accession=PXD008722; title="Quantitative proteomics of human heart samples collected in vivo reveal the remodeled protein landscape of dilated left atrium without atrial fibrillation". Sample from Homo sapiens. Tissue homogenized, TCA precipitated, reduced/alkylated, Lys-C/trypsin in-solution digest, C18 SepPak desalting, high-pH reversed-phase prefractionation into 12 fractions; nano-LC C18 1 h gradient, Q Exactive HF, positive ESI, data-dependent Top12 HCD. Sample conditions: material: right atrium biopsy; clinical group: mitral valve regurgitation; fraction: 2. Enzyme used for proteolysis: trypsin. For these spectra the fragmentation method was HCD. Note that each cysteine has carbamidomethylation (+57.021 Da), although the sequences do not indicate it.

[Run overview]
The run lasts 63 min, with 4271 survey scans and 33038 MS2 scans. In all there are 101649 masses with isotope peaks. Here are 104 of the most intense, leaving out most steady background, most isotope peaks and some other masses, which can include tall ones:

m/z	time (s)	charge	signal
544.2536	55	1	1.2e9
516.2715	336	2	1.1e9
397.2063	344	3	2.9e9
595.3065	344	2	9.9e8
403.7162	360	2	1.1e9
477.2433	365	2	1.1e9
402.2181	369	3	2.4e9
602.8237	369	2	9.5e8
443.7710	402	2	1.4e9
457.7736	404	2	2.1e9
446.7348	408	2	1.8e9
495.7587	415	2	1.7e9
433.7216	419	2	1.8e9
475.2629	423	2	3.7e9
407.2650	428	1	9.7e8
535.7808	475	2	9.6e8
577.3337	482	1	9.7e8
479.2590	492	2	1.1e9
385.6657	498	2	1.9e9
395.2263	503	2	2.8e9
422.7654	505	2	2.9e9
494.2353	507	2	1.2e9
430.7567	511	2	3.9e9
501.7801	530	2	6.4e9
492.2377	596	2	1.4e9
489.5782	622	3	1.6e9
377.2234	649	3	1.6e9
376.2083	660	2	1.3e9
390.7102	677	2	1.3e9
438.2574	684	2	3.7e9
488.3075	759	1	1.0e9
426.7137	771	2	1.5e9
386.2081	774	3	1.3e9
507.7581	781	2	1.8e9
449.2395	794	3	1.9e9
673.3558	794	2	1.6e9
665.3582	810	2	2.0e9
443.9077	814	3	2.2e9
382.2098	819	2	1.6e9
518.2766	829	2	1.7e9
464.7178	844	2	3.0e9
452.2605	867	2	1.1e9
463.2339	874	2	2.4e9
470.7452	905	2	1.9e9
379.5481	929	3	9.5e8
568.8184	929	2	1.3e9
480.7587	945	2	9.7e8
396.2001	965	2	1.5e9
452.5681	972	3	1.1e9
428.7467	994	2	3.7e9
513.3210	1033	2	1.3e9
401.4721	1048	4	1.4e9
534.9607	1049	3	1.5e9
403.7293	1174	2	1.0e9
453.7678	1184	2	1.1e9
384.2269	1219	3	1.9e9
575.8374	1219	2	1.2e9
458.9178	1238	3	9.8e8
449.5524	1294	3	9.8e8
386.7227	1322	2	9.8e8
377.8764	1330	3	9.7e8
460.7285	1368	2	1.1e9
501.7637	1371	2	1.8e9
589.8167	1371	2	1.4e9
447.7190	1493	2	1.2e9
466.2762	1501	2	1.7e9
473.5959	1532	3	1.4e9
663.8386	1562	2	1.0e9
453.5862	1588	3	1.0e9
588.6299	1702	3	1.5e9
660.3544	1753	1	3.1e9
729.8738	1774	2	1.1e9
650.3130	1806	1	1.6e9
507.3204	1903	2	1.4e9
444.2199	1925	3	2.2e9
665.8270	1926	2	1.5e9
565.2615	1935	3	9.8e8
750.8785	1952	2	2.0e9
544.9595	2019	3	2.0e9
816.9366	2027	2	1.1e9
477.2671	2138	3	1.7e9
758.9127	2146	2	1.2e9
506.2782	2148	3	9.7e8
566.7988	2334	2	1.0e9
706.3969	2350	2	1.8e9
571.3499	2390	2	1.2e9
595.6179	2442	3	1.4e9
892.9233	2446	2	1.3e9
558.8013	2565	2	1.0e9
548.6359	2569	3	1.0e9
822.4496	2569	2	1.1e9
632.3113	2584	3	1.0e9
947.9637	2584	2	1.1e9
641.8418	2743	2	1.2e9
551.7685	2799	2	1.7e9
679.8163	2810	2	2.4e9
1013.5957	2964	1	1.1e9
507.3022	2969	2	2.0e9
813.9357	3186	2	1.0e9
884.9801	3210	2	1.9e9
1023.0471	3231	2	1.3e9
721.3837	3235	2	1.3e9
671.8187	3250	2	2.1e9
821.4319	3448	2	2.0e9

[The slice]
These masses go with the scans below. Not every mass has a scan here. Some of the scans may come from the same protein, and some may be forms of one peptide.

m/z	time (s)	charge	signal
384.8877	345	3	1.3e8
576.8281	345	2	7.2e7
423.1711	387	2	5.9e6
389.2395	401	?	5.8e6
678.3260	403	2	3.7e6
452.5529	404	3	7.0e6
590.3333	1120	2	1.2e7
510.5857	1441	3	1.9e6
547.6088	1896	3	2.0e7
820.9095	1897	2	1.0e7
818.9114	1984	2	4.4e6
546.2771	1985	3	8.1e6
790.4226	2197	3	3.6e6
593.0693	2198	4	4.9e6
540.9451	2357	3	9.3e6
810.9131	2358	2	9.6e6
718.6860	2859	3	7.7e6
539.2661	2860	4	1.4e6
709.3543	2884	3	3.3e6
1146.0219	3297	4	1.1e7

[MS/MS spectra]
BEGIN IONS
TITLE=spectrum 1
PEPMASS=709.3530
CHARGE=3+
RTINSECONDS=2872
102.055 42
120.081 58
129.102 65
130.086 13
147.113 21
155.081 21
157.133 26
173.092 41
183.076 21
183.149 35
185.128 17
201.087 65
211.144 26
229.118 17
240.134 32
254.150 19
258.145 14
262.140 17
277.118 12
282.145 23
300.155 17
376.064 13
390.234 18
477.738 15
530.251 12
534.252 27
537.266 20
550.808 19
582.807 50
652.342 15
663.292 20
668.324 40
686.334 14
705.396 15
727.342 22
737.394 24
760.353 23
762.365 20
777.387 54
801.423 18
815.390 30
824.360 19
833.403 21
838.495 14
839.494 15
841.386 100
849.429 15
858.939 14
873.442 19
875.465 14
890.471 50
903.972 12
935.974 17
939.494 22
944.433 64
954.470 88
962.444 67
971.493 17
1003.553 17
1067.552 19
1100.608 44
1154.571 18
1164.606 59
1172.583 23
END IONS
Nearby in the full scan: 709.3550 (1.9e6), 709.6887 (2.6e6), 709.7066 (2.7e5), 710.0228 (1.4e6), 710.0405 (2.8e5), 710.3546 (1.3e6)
What it could be: {"EAVEKEFEPLLNW[Trp->Kynurenin]M[Oxidation]KDK": "90%"}
Source protein: Endoplasmin (HSP90B1, P14625)
Ions assigned: 841.39 is y6 | 954.47 is y7 | 962.44 is b8 | 201.09 is b2 | 129.10 is y1-H2O | 944.43 is b8-H2O | 1164.61 is y9 | 120.08 is imm. F | 777.39 is y6-CH4SO | 890.47 is y7-CH4SO | 582.81 is y9(2+) | 1100.61 is y9-CH4SO | 102.06 is a1 | 173.09 is a2 | 668.32 is b6-H2O | 183.15 is PL-CO internal | 240.13 is EK-H2O internal | 815.39 is b7-H2O | 534.25 is EKEF internal | 211.14 is PL internal | 282.15 is b3-H2O | 1172.58 is b10 | 727.34 is y5 | 147.11 is y1 | 833.40 is b7 | 183.08 is b2-H2O | 537.27 is y4 | 1067.55 is y8 | 824.36 is y6-NH3 | 550.81 is y9-CH4SO(2+) | 390.23 is y3 | 1154.57 is b10-H2O | 1003.55 is y8-CH4SO | 229.12 is VE internal | 300.16 is b3 | 262.14 is y2 | 477.74 is y7(2+) | 849.43 is y13(2+) | 258.15 is EK internal | 686.33 is b6 | 130.09 is y1-NH3 | 277.12 is EF internal | 530.25 is b9(2+)

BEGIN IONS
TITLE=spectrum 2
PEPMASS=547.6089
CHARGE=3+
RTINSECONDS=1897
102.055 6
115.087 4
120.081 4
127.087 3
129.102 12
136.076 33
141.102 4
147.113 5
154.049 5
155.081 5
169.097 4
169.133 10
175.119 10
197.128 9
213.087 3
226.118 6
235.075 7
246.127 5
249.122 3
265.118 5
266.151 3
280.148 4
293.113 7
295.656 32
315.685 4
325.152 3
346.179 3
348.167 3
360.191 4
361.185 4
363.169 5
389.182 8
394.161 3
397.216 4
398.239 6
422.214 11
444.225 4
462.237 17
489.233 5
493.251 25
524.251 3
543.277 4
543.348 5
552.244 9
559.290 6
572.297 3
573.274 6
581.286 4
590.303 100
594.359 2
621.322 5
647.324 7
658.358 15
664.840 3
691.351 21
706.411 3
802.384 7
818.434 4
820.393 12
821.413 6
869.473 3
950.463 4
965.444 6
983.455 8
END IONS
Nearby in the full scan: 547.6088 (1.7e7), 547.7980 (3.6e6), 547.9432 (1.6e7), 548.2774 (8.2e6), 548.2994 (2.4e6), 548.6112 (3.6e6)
What it could be: {"SM[Oxidation]KVPVYETPAGW[Trp->Kynurenin]R": "90%"}
Source protein: Phosphoglucomutase-like protein 5 (PGM5, Q15124)
Ions assigned: 590.30 is y5 | 136.08 is imm. Y | 295.66 is y5(2+) | 493.25 is y4 | 691.35 is y6 | 462.24 is b4 | 658.36 is b6 | 820.39 is y7 | 422.21 is y3 | 175.12 is y1 | 169.13 is VP-CO internal | 197.13 is VP internal | 983.46 is y8 | 293.11 is YE internal | 235.08 is b2 | 802.38 is y7-H2O | 965.44 is y8-H2O | 821.41 is b7 | 226.12 is PAG internal | 102.06 is imm. E | 573.27 is y5-NH3 | 398.24 is b4-CH4SO | 559.29 is b5 | 489.23 is PVYE internal | 363.17 is b3 | 265.12 is YE-CO internal | 141.10 is PA-CO internal | 950.46 is b8 | 581.29 is y10-H2O(2+) | 280.15 is b5(2+) | 169.10 is PA internal | 444.23 is b4-H2O | 360.19 is PVY internal | 394.16 is YET internal | 348.17 is y2-NH3 | 346.18 is y6(2+) | 594.36 is b6-CH4SO

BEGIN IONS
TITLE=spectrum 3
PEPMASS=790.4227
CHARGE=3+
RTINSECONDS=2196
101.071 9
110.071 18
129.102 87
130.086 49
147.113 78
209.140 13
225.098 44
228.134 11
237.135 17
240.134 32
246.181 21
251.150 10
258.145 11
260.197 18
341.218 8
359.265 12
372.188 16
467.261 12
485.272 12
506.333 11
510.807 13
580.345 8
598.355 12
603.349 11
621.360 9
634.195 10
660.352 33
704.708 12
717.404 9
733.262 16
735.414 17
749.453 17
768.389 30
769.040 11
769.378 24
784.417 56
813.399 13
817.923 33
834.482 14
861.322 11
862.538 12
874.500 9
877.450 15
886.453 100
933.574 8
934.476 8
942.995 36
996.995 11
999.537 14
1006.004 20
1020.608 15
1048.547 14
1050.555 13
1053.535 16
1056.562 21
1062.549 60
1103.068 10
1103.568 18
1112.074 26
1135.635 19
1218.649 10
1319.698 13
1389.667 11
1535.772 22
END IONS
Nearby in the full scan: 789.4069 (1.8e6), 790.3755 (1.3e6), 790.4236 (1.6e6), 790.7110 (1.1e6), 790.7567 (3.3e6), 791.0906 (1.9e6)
What it could be: {"EKNLLHVTDTGVGMTREELVK": "99%"}
Source protein: Endoplasmin (HSP90B1, P14625)
Ions assigned: 886.45 is y16(2+) | 129.10 is y1-H2O | 147.11 is y1 | 784.42 is p-H2O(3+) | 130.09 is y1-NH3 | 943.00 is y17(2+) | 817.92 is y15(2+) | 660.35 is y12(2+) | 240.13 is b2-H2O | 768.39 is y14(2+) | 1112.07 is b20(2+) | 1535.77 is y14 | 246.18 is y2 | 1056.56 is y19(2+) | 1006.00 is b18(2+) | 1103.57 is b20-NH3(2+) | 110.07 is imm. H | 237.14 is HV internal | 735.41 is b6 | 372.19 is b3 | 1053.54 is b19-H2O(2+) | 877.45 is y16-H2O(2+) | 834.48 is b7 | 999.54 is y18(2+) | 209.14 is HV-CO internal | 1319.70 is y12 | 1050.56 is b9 | 598.36 is b5 | 704.71 is y19(3+) | 359.27 is y3 | 485.27 is b4 | 467.26 is b4-H2O | 258.15 is b2 | 228.13 is NL internal | 997.00 is b18-H2O(2+) | 1218.65 is y11 | 1103.07 is b20-H2O(2+) | 251.15 is LH internal | 717.40 is b6-H2O | 874.50 is y7 | 934.48 is y17-NH3(2+) | 341.22 is NLL internal | 580.35 is b5-H2O

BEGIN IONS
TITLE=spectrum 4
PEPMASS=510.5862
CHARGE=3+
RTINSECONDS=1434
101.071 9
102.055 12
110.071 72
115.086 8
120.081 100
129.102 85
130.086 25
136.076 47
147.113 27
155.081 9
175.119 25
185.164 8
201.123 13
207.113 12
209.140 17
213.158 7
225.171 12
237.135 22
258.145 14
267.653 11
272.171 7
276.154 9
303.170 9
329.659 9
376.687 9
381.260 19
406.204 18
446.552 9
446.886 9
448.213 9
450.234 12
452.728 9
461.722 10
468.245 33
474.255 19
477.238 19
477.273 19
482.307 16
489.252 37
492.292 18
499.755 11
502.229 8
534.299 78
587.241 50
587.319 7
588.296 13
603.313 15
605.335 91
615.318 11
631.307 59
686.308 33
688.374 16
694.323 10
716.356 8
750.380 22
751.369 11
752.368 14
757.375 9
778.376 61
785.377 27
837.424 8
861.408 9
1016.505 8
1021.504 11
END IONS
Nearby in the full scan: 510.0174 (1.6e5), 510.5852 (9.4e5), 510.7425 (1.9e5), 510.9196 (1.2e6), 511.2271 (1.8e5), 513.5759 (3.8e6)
What it could be: {"[Gln->pyro-Glu]-QDKIYFM[Oxidation]AGSSRK": "99%"}
Source protein: Endoplasmin (HSP90B1, P14625)
Ions assigned: 120.08 is imm. F | 605.34 is y6 | 129.10 is y1-H2O | 534.30 is y5 | 778.38 is b6 | 631.31 is b5 | 136.08 is imm. Y | 489.25 is p-CH4SO(3+) | 468.25 is b4 | 147.11 is y1 | 130.09 is y1-NH3 | 750.38 is a6 | 477.27 is y4 | 688.37 is y7-CH4SO | 603.31 is a5 | 752.37 is y7 | 588.30 is y10(2+) | 450.23 is b4-H2O | 267.65 is y5(2+) | 861.41 is b7-CH4SO | 376.69 is y7(2+) | 303.17 is y6(2+) | 101.07 is imm. Q | 587.32 is y6-H2O

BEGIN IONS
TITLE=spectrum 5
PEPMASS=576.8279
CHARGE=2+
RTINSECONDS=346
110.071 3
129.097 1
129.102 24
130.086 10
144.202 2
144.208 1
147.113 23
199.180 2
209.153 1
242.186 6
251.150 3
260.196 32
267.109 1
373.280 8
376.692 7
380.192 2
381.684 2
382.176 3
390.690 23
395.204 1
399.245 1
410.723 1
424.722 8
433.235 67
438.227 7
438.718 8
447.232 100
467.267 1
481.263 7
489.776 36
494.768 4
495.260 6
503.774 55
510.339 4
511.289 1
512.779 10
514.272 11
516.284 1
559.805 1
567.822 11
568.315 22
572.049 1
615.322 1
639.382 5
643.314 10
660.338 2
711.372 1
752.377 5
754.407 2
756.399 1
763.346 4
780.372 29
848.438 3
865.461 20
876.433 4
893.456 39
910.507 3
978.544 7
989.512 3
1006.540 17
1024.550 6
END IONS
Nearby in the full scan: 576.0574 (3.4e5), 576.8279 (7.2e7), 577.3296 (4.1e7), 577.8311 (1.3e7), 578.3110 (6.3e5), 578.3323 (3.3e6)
What it could be: {"NKRDEHLLK": "99%"}
Source protein: Importin subunit alpha-3 (KPNA4, O00629) (or a close relative)
Ions assigned: 447.23 is b7(2+) | 503.77 is b8(2+) | 893.46 is b7 | 260.20 is y2 | 780.37 is b6 | 129.10 is y1-H2O | 147.11 is y1 | 390.69 is b6(2+) | 568.32 is p-NH3(2+) | 865.46 is a7 | 1006.54 is b8 | 567.82 is p-H2O(2+) | 514.27 is b4 | 130.09 is y1-NH3 | 643.31 is b5 | 373.28 is y3 | 438.72 is b7-NH3(2+) | 438.23 is b7-H2O(2+) | 978.54 is a8 | 495.26 is b8-NH3(2+) | 242.19 is y2-H2O | 752.38 is a6 | 639.38 is y5 | 494.77 is b8-H2O(2+) | 876.43 is b7-NH3 | 510.34 is y4 | 763.35 is b6-NH3 | 110.07 is imm. H | 989.51 is b8-NH3 | 251.15 is HL internal | 910.51 is y7 | 382.18 is b6-NH3(2+) | 381.68 is b6-H2O(2+) | 754.41 is y6 | 380.19 is EHL internal | 615.32 is a5 | 399.25 is b3 | 267.11 is EH internal | 511.29 is y8-NH3(2+)

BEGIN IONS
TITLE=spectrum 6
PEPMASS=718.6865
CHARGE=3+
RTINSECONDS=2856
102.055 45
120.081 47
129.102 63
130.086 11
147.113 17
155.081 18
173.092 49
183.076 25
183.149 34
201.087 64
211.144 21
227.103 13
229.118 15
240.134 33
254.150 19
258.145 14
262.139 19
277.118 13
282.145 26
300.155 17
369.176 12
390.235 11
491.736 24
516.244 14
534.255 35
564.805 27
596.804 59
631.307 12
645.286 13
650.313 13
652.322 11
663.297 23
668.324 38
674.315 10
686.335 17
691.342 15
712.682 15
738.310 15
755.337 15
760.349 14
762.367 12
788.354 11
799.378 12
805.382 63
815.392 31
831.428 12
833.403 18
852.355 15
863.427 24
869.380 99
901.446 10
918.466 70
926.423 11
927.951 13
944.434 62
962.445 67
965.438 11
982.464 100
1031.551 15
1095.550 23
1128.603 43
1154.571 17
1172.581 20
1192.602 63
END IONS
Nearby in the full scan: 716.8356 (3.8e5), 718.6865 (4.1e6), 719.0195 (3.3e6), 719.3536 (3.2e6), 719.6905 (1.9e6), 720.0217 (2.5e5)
Against scan 1, the neutral mass is about 28.00 Da heavier. The peaks in common include scan 1's b3, b6, b7, b8, b10, y1, y2 and y3. Moved by the same mass, divided by the ion's charge: that scan's y5 to 755.34, y6 to 869.38, y7 to 982.46, y7(2+) to 491.74, y8 to 1095.55.
What it could be: {"EAVEKEFEPLLNW[Dioxidation]M[Oxidation]KDK": "90%"}
Source protein: Endoplasmin (HSP90B1, P14625)
Ions assigned: 982.46 is y7 | 869.38 is y6 | 918.47 is y7-CH4SO | 962.45 is b8 | 201.09 is b2 | 1192.60 is y9 | 805.38 is y6-CH4SO | 129.10 is y1-H2O | 944.43 is b8-H2O | 596.80 is y9(2+) | 173.09 is a2 | 120.08 is imm. F | 102.06 is a1 | 1128.60 is y9-CH4SO | 668.32 is b6-H2O | 534.26 is EKEF internal | 183.15 is PL-CO internal | 240.13 is EK-H2O internal | 815.39 is b7-H2O | 564.81 is y9-CH4SO(2+) | 282.15 is b3-H2O | 183.08 is b2-H2O | 863.43 is y13(2+) | 491.74 is y7(2+) | 1095.55 is y8 | 211.14 is PL internal | 1172.58 is b10 | 262.14 is y2 | 833.40 is b7 | 1154.57 is b10-H2O | 147.11 is y1 | 300.16 is b3 | 686.34 is b6 | 1031.55 is y8-CH4SO | 755.34 is y5 | 738.31 is y5-NH3 | 852.36 is y6-NH3 | 229.12 is VE internal | 691.34 is y5-CH4SO | 712.68 is p-H2O(3+) | 258.15 is EK internal | 227.10 is EP internal | 277.12 is EF internal | 927.95 is y14(2+) | 799.38 is y12(2+) | 831.43 is y13-CH4SO(2+) | 130.09 is y1-NH3 | 390.24 is y3 | 652.32 is y10-H2O(2+) | 965.44 is y7-NH3

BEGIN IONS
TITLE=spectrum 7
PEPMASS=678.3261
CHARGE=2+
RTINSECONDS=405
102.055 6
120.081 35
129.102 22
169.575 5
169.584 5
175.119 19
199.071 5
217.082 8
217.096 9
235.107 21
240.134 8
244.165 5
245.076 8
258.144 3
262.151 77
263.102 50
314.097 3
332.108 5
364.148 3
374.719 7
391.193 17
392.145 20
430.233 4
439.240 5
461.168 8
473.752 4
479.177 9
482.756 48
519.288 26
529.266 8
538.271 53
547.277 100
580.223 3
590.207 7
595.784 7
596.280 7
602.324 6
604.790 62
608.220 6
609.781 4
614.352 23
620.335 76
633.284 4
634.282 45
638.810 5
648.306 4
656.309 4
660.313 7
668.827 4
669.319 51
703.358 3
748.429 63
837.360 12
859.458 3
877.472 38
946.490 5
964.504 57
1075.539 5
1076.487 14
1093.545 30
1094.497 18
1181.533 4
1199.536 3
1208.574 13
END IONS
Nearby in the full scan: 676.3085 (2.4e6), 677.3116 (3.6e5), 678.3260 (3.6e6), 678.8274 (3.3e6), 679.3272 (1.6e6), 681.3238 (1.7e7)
What it could be: {"FDESEKTKESR": "99%"}
Source protein: Endoplasmin (HSP90B1, P14625)
Ions assigned: 547.28 is y9(2+) | 262.15 is y2 | 620.34 is y5 | 748.43 is y6 | 604.79 is y10(2+) | 964.50 is y8 | 538.27 is y9-H2O(2+) | 669.32 is p-H2O(2+) | 263.10 is b2 | 482.76 is y8(2+) | 877.47 is y7 | 120.08 is imm. F | 1093.55 is y9 | 519.29 is y4 | 235.11 is a2 | 392.15 is b3 | 175.12 is y1 | 1094.50 is b9 | 391.19 is y3 | 1076.49 is b9-H2O | 1208.57 is y10 | 837.36 is b7 | 479.18 is b4 | 461.17 is b4-H2O | 217.08 is ES internal | 240.13 is EK-H2O internal | 245.08 is DE internal | 374.72 is y6(2+) | 590.21 is b5-H2O | 596.28 is y10-NH3(2+) | 595.78 is y10-H2O(2+) | 102.06 is imm. E | 602.32 is y5-H2O | 608.22 is b5 | 439.24 is y7(2+) | 1075.54 is y9-H2O | 332.11 is DES internal | 946.49 is y8-H2O | 199.07 is ES-H2O internal | 1181.53 is b10 | 473.75 is y8-H2O(2+) | 430.23 is y7-H2O(2+) | 859.46 is y7-H2O | 580.22 is a5 | 314.10 is DES-H2O internal | 258.14 is EK internal | 364.15 is a3

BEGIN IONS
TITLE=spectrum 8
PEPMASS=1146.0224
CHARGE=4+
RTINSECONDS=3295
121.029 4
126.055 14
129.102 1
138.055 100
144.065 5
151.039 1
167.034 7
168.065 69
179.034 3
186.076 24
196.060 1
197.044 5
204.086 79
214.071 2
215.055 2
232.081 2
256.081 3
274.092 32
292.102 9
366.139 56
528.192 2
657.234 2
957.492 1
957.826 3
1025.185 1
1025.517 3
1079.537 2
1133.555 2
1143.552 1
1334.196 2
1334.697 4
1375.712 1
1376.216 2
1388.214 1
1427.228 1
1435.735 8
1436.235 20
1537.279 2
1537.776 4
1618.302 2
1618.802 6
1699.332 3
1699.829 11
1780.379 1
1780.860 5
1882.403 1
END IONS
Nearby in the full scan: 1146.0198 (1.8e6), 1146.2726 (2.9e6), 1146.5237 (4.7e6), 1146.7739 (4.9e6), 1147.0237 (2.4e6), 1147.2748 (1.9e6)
What it could be: no confident match

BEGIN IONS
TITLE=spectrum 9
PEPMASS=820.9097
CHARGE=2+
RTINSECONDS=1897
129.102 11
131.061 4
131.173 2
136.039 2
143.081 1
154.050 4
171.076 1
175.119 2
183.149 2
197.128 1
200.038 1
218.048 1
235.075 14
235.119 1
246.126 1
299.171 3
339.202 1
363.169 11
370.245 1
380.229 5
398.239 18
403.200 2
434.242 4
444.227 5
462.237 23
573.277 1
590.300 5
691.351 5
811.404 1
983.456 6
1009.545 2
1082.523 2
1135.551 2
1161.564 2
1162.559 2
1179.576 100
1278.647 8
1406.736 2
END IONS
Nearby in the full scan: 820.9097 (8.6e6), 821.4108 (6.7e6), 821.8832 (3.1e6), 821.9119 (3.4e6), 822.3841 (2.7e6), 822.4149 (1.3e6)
The same neutral mass as scan 2, at another charge and at about the same time. Shared peaks include that scan's b2, b3, b4, y1, y5, y6 and y8.
What it could be: {"SM[Oxidation]KVPVYETPAGW[Trp->Kynurenin]R": "85%"}
Source protein: Phosphoglucomutase-like protein 5 (PGM5, Q15124)
Ions assigned: 1179.58 is y10 | 462.24 is b4 | 398.24 is b4-CH4SO | 235.08 is b2 | 363.17 is b3 | 1278.65 is y11 | 983.46 is y8 | 444.23 is b4-H2O | 590.30 is y5 | 691.35 is y6 | 434.24 is a4 | 299.17 is b3-CH4SO | 175.12 is y1 | 1406.74 is y12 | 1082.52 is y9 | 1162.56 is y10-NH3 | 1161.56 is y10-H2O | 573.28 is y5-NH3 | 171.08 is b2-CH4SO | 197.13 is VP internal

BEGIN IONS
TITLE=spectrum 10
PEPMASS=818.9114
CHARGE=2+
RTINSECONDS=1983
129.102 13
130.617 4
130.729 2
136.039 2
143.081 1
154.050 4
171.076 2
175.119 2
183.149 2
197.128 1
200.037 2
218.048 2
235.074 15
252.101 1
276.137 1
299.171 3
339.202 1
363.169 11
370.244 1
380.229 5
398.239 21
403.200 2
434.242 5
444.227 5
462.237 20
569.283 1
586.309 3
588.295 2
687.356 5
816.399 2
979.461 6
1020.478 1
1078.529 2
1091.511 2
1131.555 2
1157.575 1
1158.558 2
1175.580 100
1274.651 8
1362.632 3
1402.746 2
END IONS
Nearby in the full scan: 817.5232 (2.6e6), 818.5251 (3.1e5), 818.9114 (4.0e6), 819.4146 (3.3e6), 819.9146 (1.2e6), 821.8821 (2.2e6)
Relative to scan 9, this peptide measures about 4.00 Da lighter. Shared peaks include that scan's b2, b3, b4 and y1. Shifted by that mass: scan 9's y5 to 586.31, y6 to 687.36, y8 to 979.46, y9 to 1078.53, y10 to 1175.58.
What it could be: {"SM[Oxidation]KVPVYETPAGWR": "99%"}
Source protein: Phosphoglucomutase-like protein 5 (PGM5, Q15124)
Ions assigned: 1175.58 is y10 | 398.24 is b4-CH4SO | 462.24 is b4 | 235.07 is b2 | 363.17 is b3 | 1274.65 is y11 | 979.46 is y8 | 444.23 is b4-H2O | 687.36 is y6 | 434.24 is a4 | 586.31 is y5 | 299.17 is b3-CH4SO | 1078.53 is y9 | 588.30 is y10(2+) | 816.40 is y7 | 1402.75 is y12 | 1158.56 is y10-NH3 | 171.08 is b2-CH4SO | 175.12 is y1 | 569.28 is y5-NH3 | 1157.58 is y10-H2O | 197.13 is VP internal | 276.14 is M[Oxidation]K internal

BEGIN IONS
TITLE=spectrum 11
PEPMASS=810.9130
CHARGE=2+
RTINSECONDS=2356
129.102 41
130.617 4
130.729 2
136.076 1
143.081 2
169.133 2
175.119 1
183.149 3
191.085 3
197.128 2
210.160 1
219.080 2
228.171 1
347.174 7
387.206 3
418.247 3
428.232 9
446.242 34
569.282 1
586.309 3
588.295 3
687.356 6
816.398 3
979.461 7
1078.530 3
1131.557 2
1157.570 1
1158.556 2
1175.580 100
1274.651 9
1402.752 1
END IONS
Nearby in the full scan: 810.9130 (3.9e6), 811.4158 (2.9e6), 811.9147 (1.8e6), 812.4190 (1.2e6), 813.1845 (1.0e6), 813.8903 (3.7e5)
Against scan 10, the neutral mass is about 16.00 Da lighter. The peaks in common include that scan's y6, y7, y8, y9, y10, y10(2+), y11 and y12. Moved by the same mass: scan 10's b2 to 219.08, b3 to 347.17, b4 to 446.24.
What it could be: {"SMKVPVYETPAGWR": "99%"}
Source protein: Phosphoglucomutase-like protein 5 (PGM5, Q15124)
Ions assigned: 1175.58 is y10 | 446.24 is b4 | 428.23 is b4-H2O | 1274.65 is y11 | 979.46 is y8 | 347.17 is b3 | 687.36 is y6 | 1078.53 is y9 | 586.31 is y5 | 588.30 is y10(2+) | 816.40 is y7 | 191.09 is a2 | 418.25 is a4 | 197.13 is VP internal | 169.13 is VP-CO internal | 1158.56 is y10-NH3 | 219.08 is b2 | 569.28 is y5-NH3 | 175.12 is y1 | 228.17 is KV internal | 1157.57 is y10-H2O | 1402.75 is y12 | 136.08 is imm. Y

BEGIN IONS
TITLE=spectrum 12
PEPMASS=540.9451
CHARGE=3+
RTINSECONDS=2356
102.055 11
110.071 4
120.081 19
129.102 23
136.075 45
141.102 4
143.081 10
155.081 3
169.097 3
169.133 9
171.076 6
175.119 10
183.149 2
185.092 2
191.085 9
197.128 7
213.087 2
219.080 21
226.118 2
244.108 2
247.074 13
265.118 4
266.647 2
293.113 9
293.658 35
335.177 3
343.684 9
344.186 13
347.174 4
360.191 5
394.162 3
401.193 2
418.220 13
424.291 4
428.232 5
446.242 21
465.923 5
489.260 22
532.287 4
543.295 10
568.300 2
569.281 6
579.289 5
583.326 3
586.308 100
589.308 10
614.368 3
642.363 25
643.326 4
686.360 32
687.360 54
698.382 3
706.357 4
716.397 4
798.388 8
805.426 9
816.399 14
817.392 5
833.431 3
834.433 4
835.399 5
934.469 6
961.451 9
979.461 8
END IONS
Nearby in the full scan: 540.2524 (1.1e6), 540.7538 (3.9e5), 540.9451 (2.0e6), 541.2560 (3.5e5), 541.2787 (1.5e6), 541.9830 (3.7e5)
Same neutral mass as scan 11, at another charge and at about the same time. Recurring here: that scan's b2, b3, b4, y1, y5, y6, y7 and y8.
What it could be: {"SMKVPVYETPAGWR": "99%"}
Source protein: Phosphoglucomutase-like protein 5 (PGM5, Q15124)
Ions assigned: 586.31 is y5 | 687.36 is y6 | 136.08 is imm. Y | 293.66 is y5(2+) | 642.36 is b6 | 489.26 is y4 | 446.24 is b4 | 219.08 is b2 | 816.40 is y7 | 418.22 is y3 | 102.06 is imm. E | 175.12 is y1 | 543.30 is b5 | 805.43 is b7 | 191.09 is a2 | 961.45 is y8-H2O | 293.11 is YE internal | 169.13 is VP-CO internal | 979.46 is y8 | 798.39 is y7-H2O | 197.13 is VP internal | 934.47 is b8 | 569.28 is y5-NH3 | 428.23 is b4-H2O | 579.29 is y10-H2O(2+) | 360.19 is PVY internal | 347.17 is b3 | 141.10 is PA-CO internal | 265.12 is YE-CO internal | 424.29 is KVPV internal | 169.10 is PA internal | 614.37 is a6 | 394.16 is YET internal | 335.18 is y6-H2O(2+) | 401.19 is y3-NH3 | 226.12 is PAG internal | 244.11 is GW internal
Likely interfering peptide: DMFPGPYPR/2 at m/z 540.25, with 247.07 is b2 | 532.29 is y4 | 589.31 is y5 | 686.36 is y6 | 833.43 is y7

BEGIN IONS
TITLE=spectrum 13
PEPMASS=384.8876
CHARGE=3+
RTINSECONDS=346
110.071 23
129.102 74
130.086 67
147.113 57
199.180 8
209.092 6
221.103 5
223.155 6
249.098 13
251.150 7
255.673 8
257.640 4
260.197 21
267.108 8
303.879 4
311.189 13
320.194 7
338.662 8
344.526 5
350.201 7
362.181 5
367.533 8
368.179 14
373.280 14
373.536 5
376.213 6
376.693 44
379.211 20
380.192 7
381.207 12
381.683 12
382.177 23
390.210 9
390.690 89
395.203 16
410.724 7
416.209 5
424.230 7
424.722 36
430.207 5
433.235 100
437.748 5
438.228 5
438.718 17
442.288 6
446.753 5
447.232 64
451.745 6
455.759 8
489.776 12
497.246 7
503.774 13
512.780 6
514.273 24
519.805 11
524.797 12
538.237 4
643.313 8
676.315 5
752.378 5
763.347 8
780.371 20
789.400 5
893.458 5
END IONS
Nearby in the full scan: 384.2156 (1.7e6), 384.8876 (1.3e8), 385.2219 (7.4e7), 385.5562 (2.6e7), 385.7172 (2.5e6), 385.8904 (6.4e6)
Same neutral mass as scan 5, in a different charge state and at about the same time. The peaks in common include scan 5's b6, b6(2+), b7, b7(2+), b8(2+), y1, y2 and y3.
What it could be: {"NKRDEHLLK": "99%"}
Source protein: Importin subunit alpha-3 (KPNA4, O00629) (or a close relative)
Ions assigned: 390.69 is b6(2+) | 129.10 is y1-H2O | 130.09 is y1-NH3 | 447.23 is b7(2+) | 147.11 is y1 | 514.27 is b4 | 110.07 is imm. H | 382.18 is b6-NH3(2+) | 260.20 is y2 | 379.21 is p-NH3(3+) | 780.37 is b6 | 438.72 is b7-NH3(2+) | 373.28 is y3 | 249.10 is EH-H2O internal | 503.77 is b8(2+) | 311.19 is y5-H2O(2+) | 381.68 is b6-H2O(2+) | 519.81 is y8(2+) | 267.11 is EH internal | 455.76 is y7(2+) | 255.67 is y4(2+) | 763.35 is b6-NH3 | 643.31 is b5 | 497.25 is b4-NH3 | 251.15 is HL internal | 320.19 is y5(2+) | 380.19 is EHL internal | 223.16 is HL-CO internal | 446.75 is y7-H2O(2+) | 893.46 is b7 | 438.23 is b7-H2O(2+) | 752.38 is a6 | 362.18 is EHL-H2O internal | 538.24 is RDEH internal | 257.64 is b4(2+)

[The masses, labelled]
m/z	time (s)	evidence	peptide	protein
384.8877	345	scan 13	NKRDEHLLK	KPNA4 (or a close relative)
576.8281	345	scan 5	NKRDEHLLK	KPNA4 (or a close relative)
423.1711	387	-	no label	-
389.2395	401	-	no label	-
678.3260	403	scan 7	FDESEKTKESR	HSP90B1
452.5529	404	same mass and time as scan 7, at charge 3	FDESEKTKESR	HSP90B1
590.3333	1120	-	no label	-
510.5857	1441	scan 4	[Gln->pyro-Glu]-QDKIYFM[Oxidation]AGSSRK	HSP90B1
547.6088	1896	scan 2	SM[Oxidation]KVPVYETPAGW[Trp->Kynurenin]R	PGM5
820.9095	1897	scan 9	SM[Oxidation]KVPVYETPAGW[Trp->Kynurenin]R	PGM5
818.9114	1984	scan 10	SM[Oxidation]KVPVYETPAGWR	PGM5
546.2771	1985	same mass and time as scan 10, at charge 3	SM[Oxidation]KVPVYETPAGWR	PGM5
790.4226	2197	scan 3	EKNLLHVTDTGVGMTREELVK	HSP90B1
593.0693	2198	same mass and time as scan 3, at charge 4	EKNLLHVTDTGVGMTREELVK	HSP90B1
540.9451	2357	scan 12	SMKVPVYETPAGWR	PGM5
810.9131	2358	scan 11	SMKVPVYETPAGWR	PGM5
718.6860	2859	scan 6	EAVEKEFEPLLNW[Dioxidation]M[Oxidation]KDK	HSP90B1
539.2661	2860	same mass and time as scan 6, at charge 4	EAVEKEFEPLLNW[Dioxidation]M[Oxidation]KDK	HSP90B1
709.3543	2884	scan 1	EAVEKEFEPLLNW[Trp->Kynurenin]M[Oxidation]KDK	HSP90B1
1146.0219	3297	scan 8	no label	-

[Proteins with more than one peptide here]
- Scans 1, 3, 4, 6 and 7: 4 peptides of Endoplasmin (HSP90B1, P14625). These scans cover residues 141-161, 535-547 and 598-625 of its 803 residues.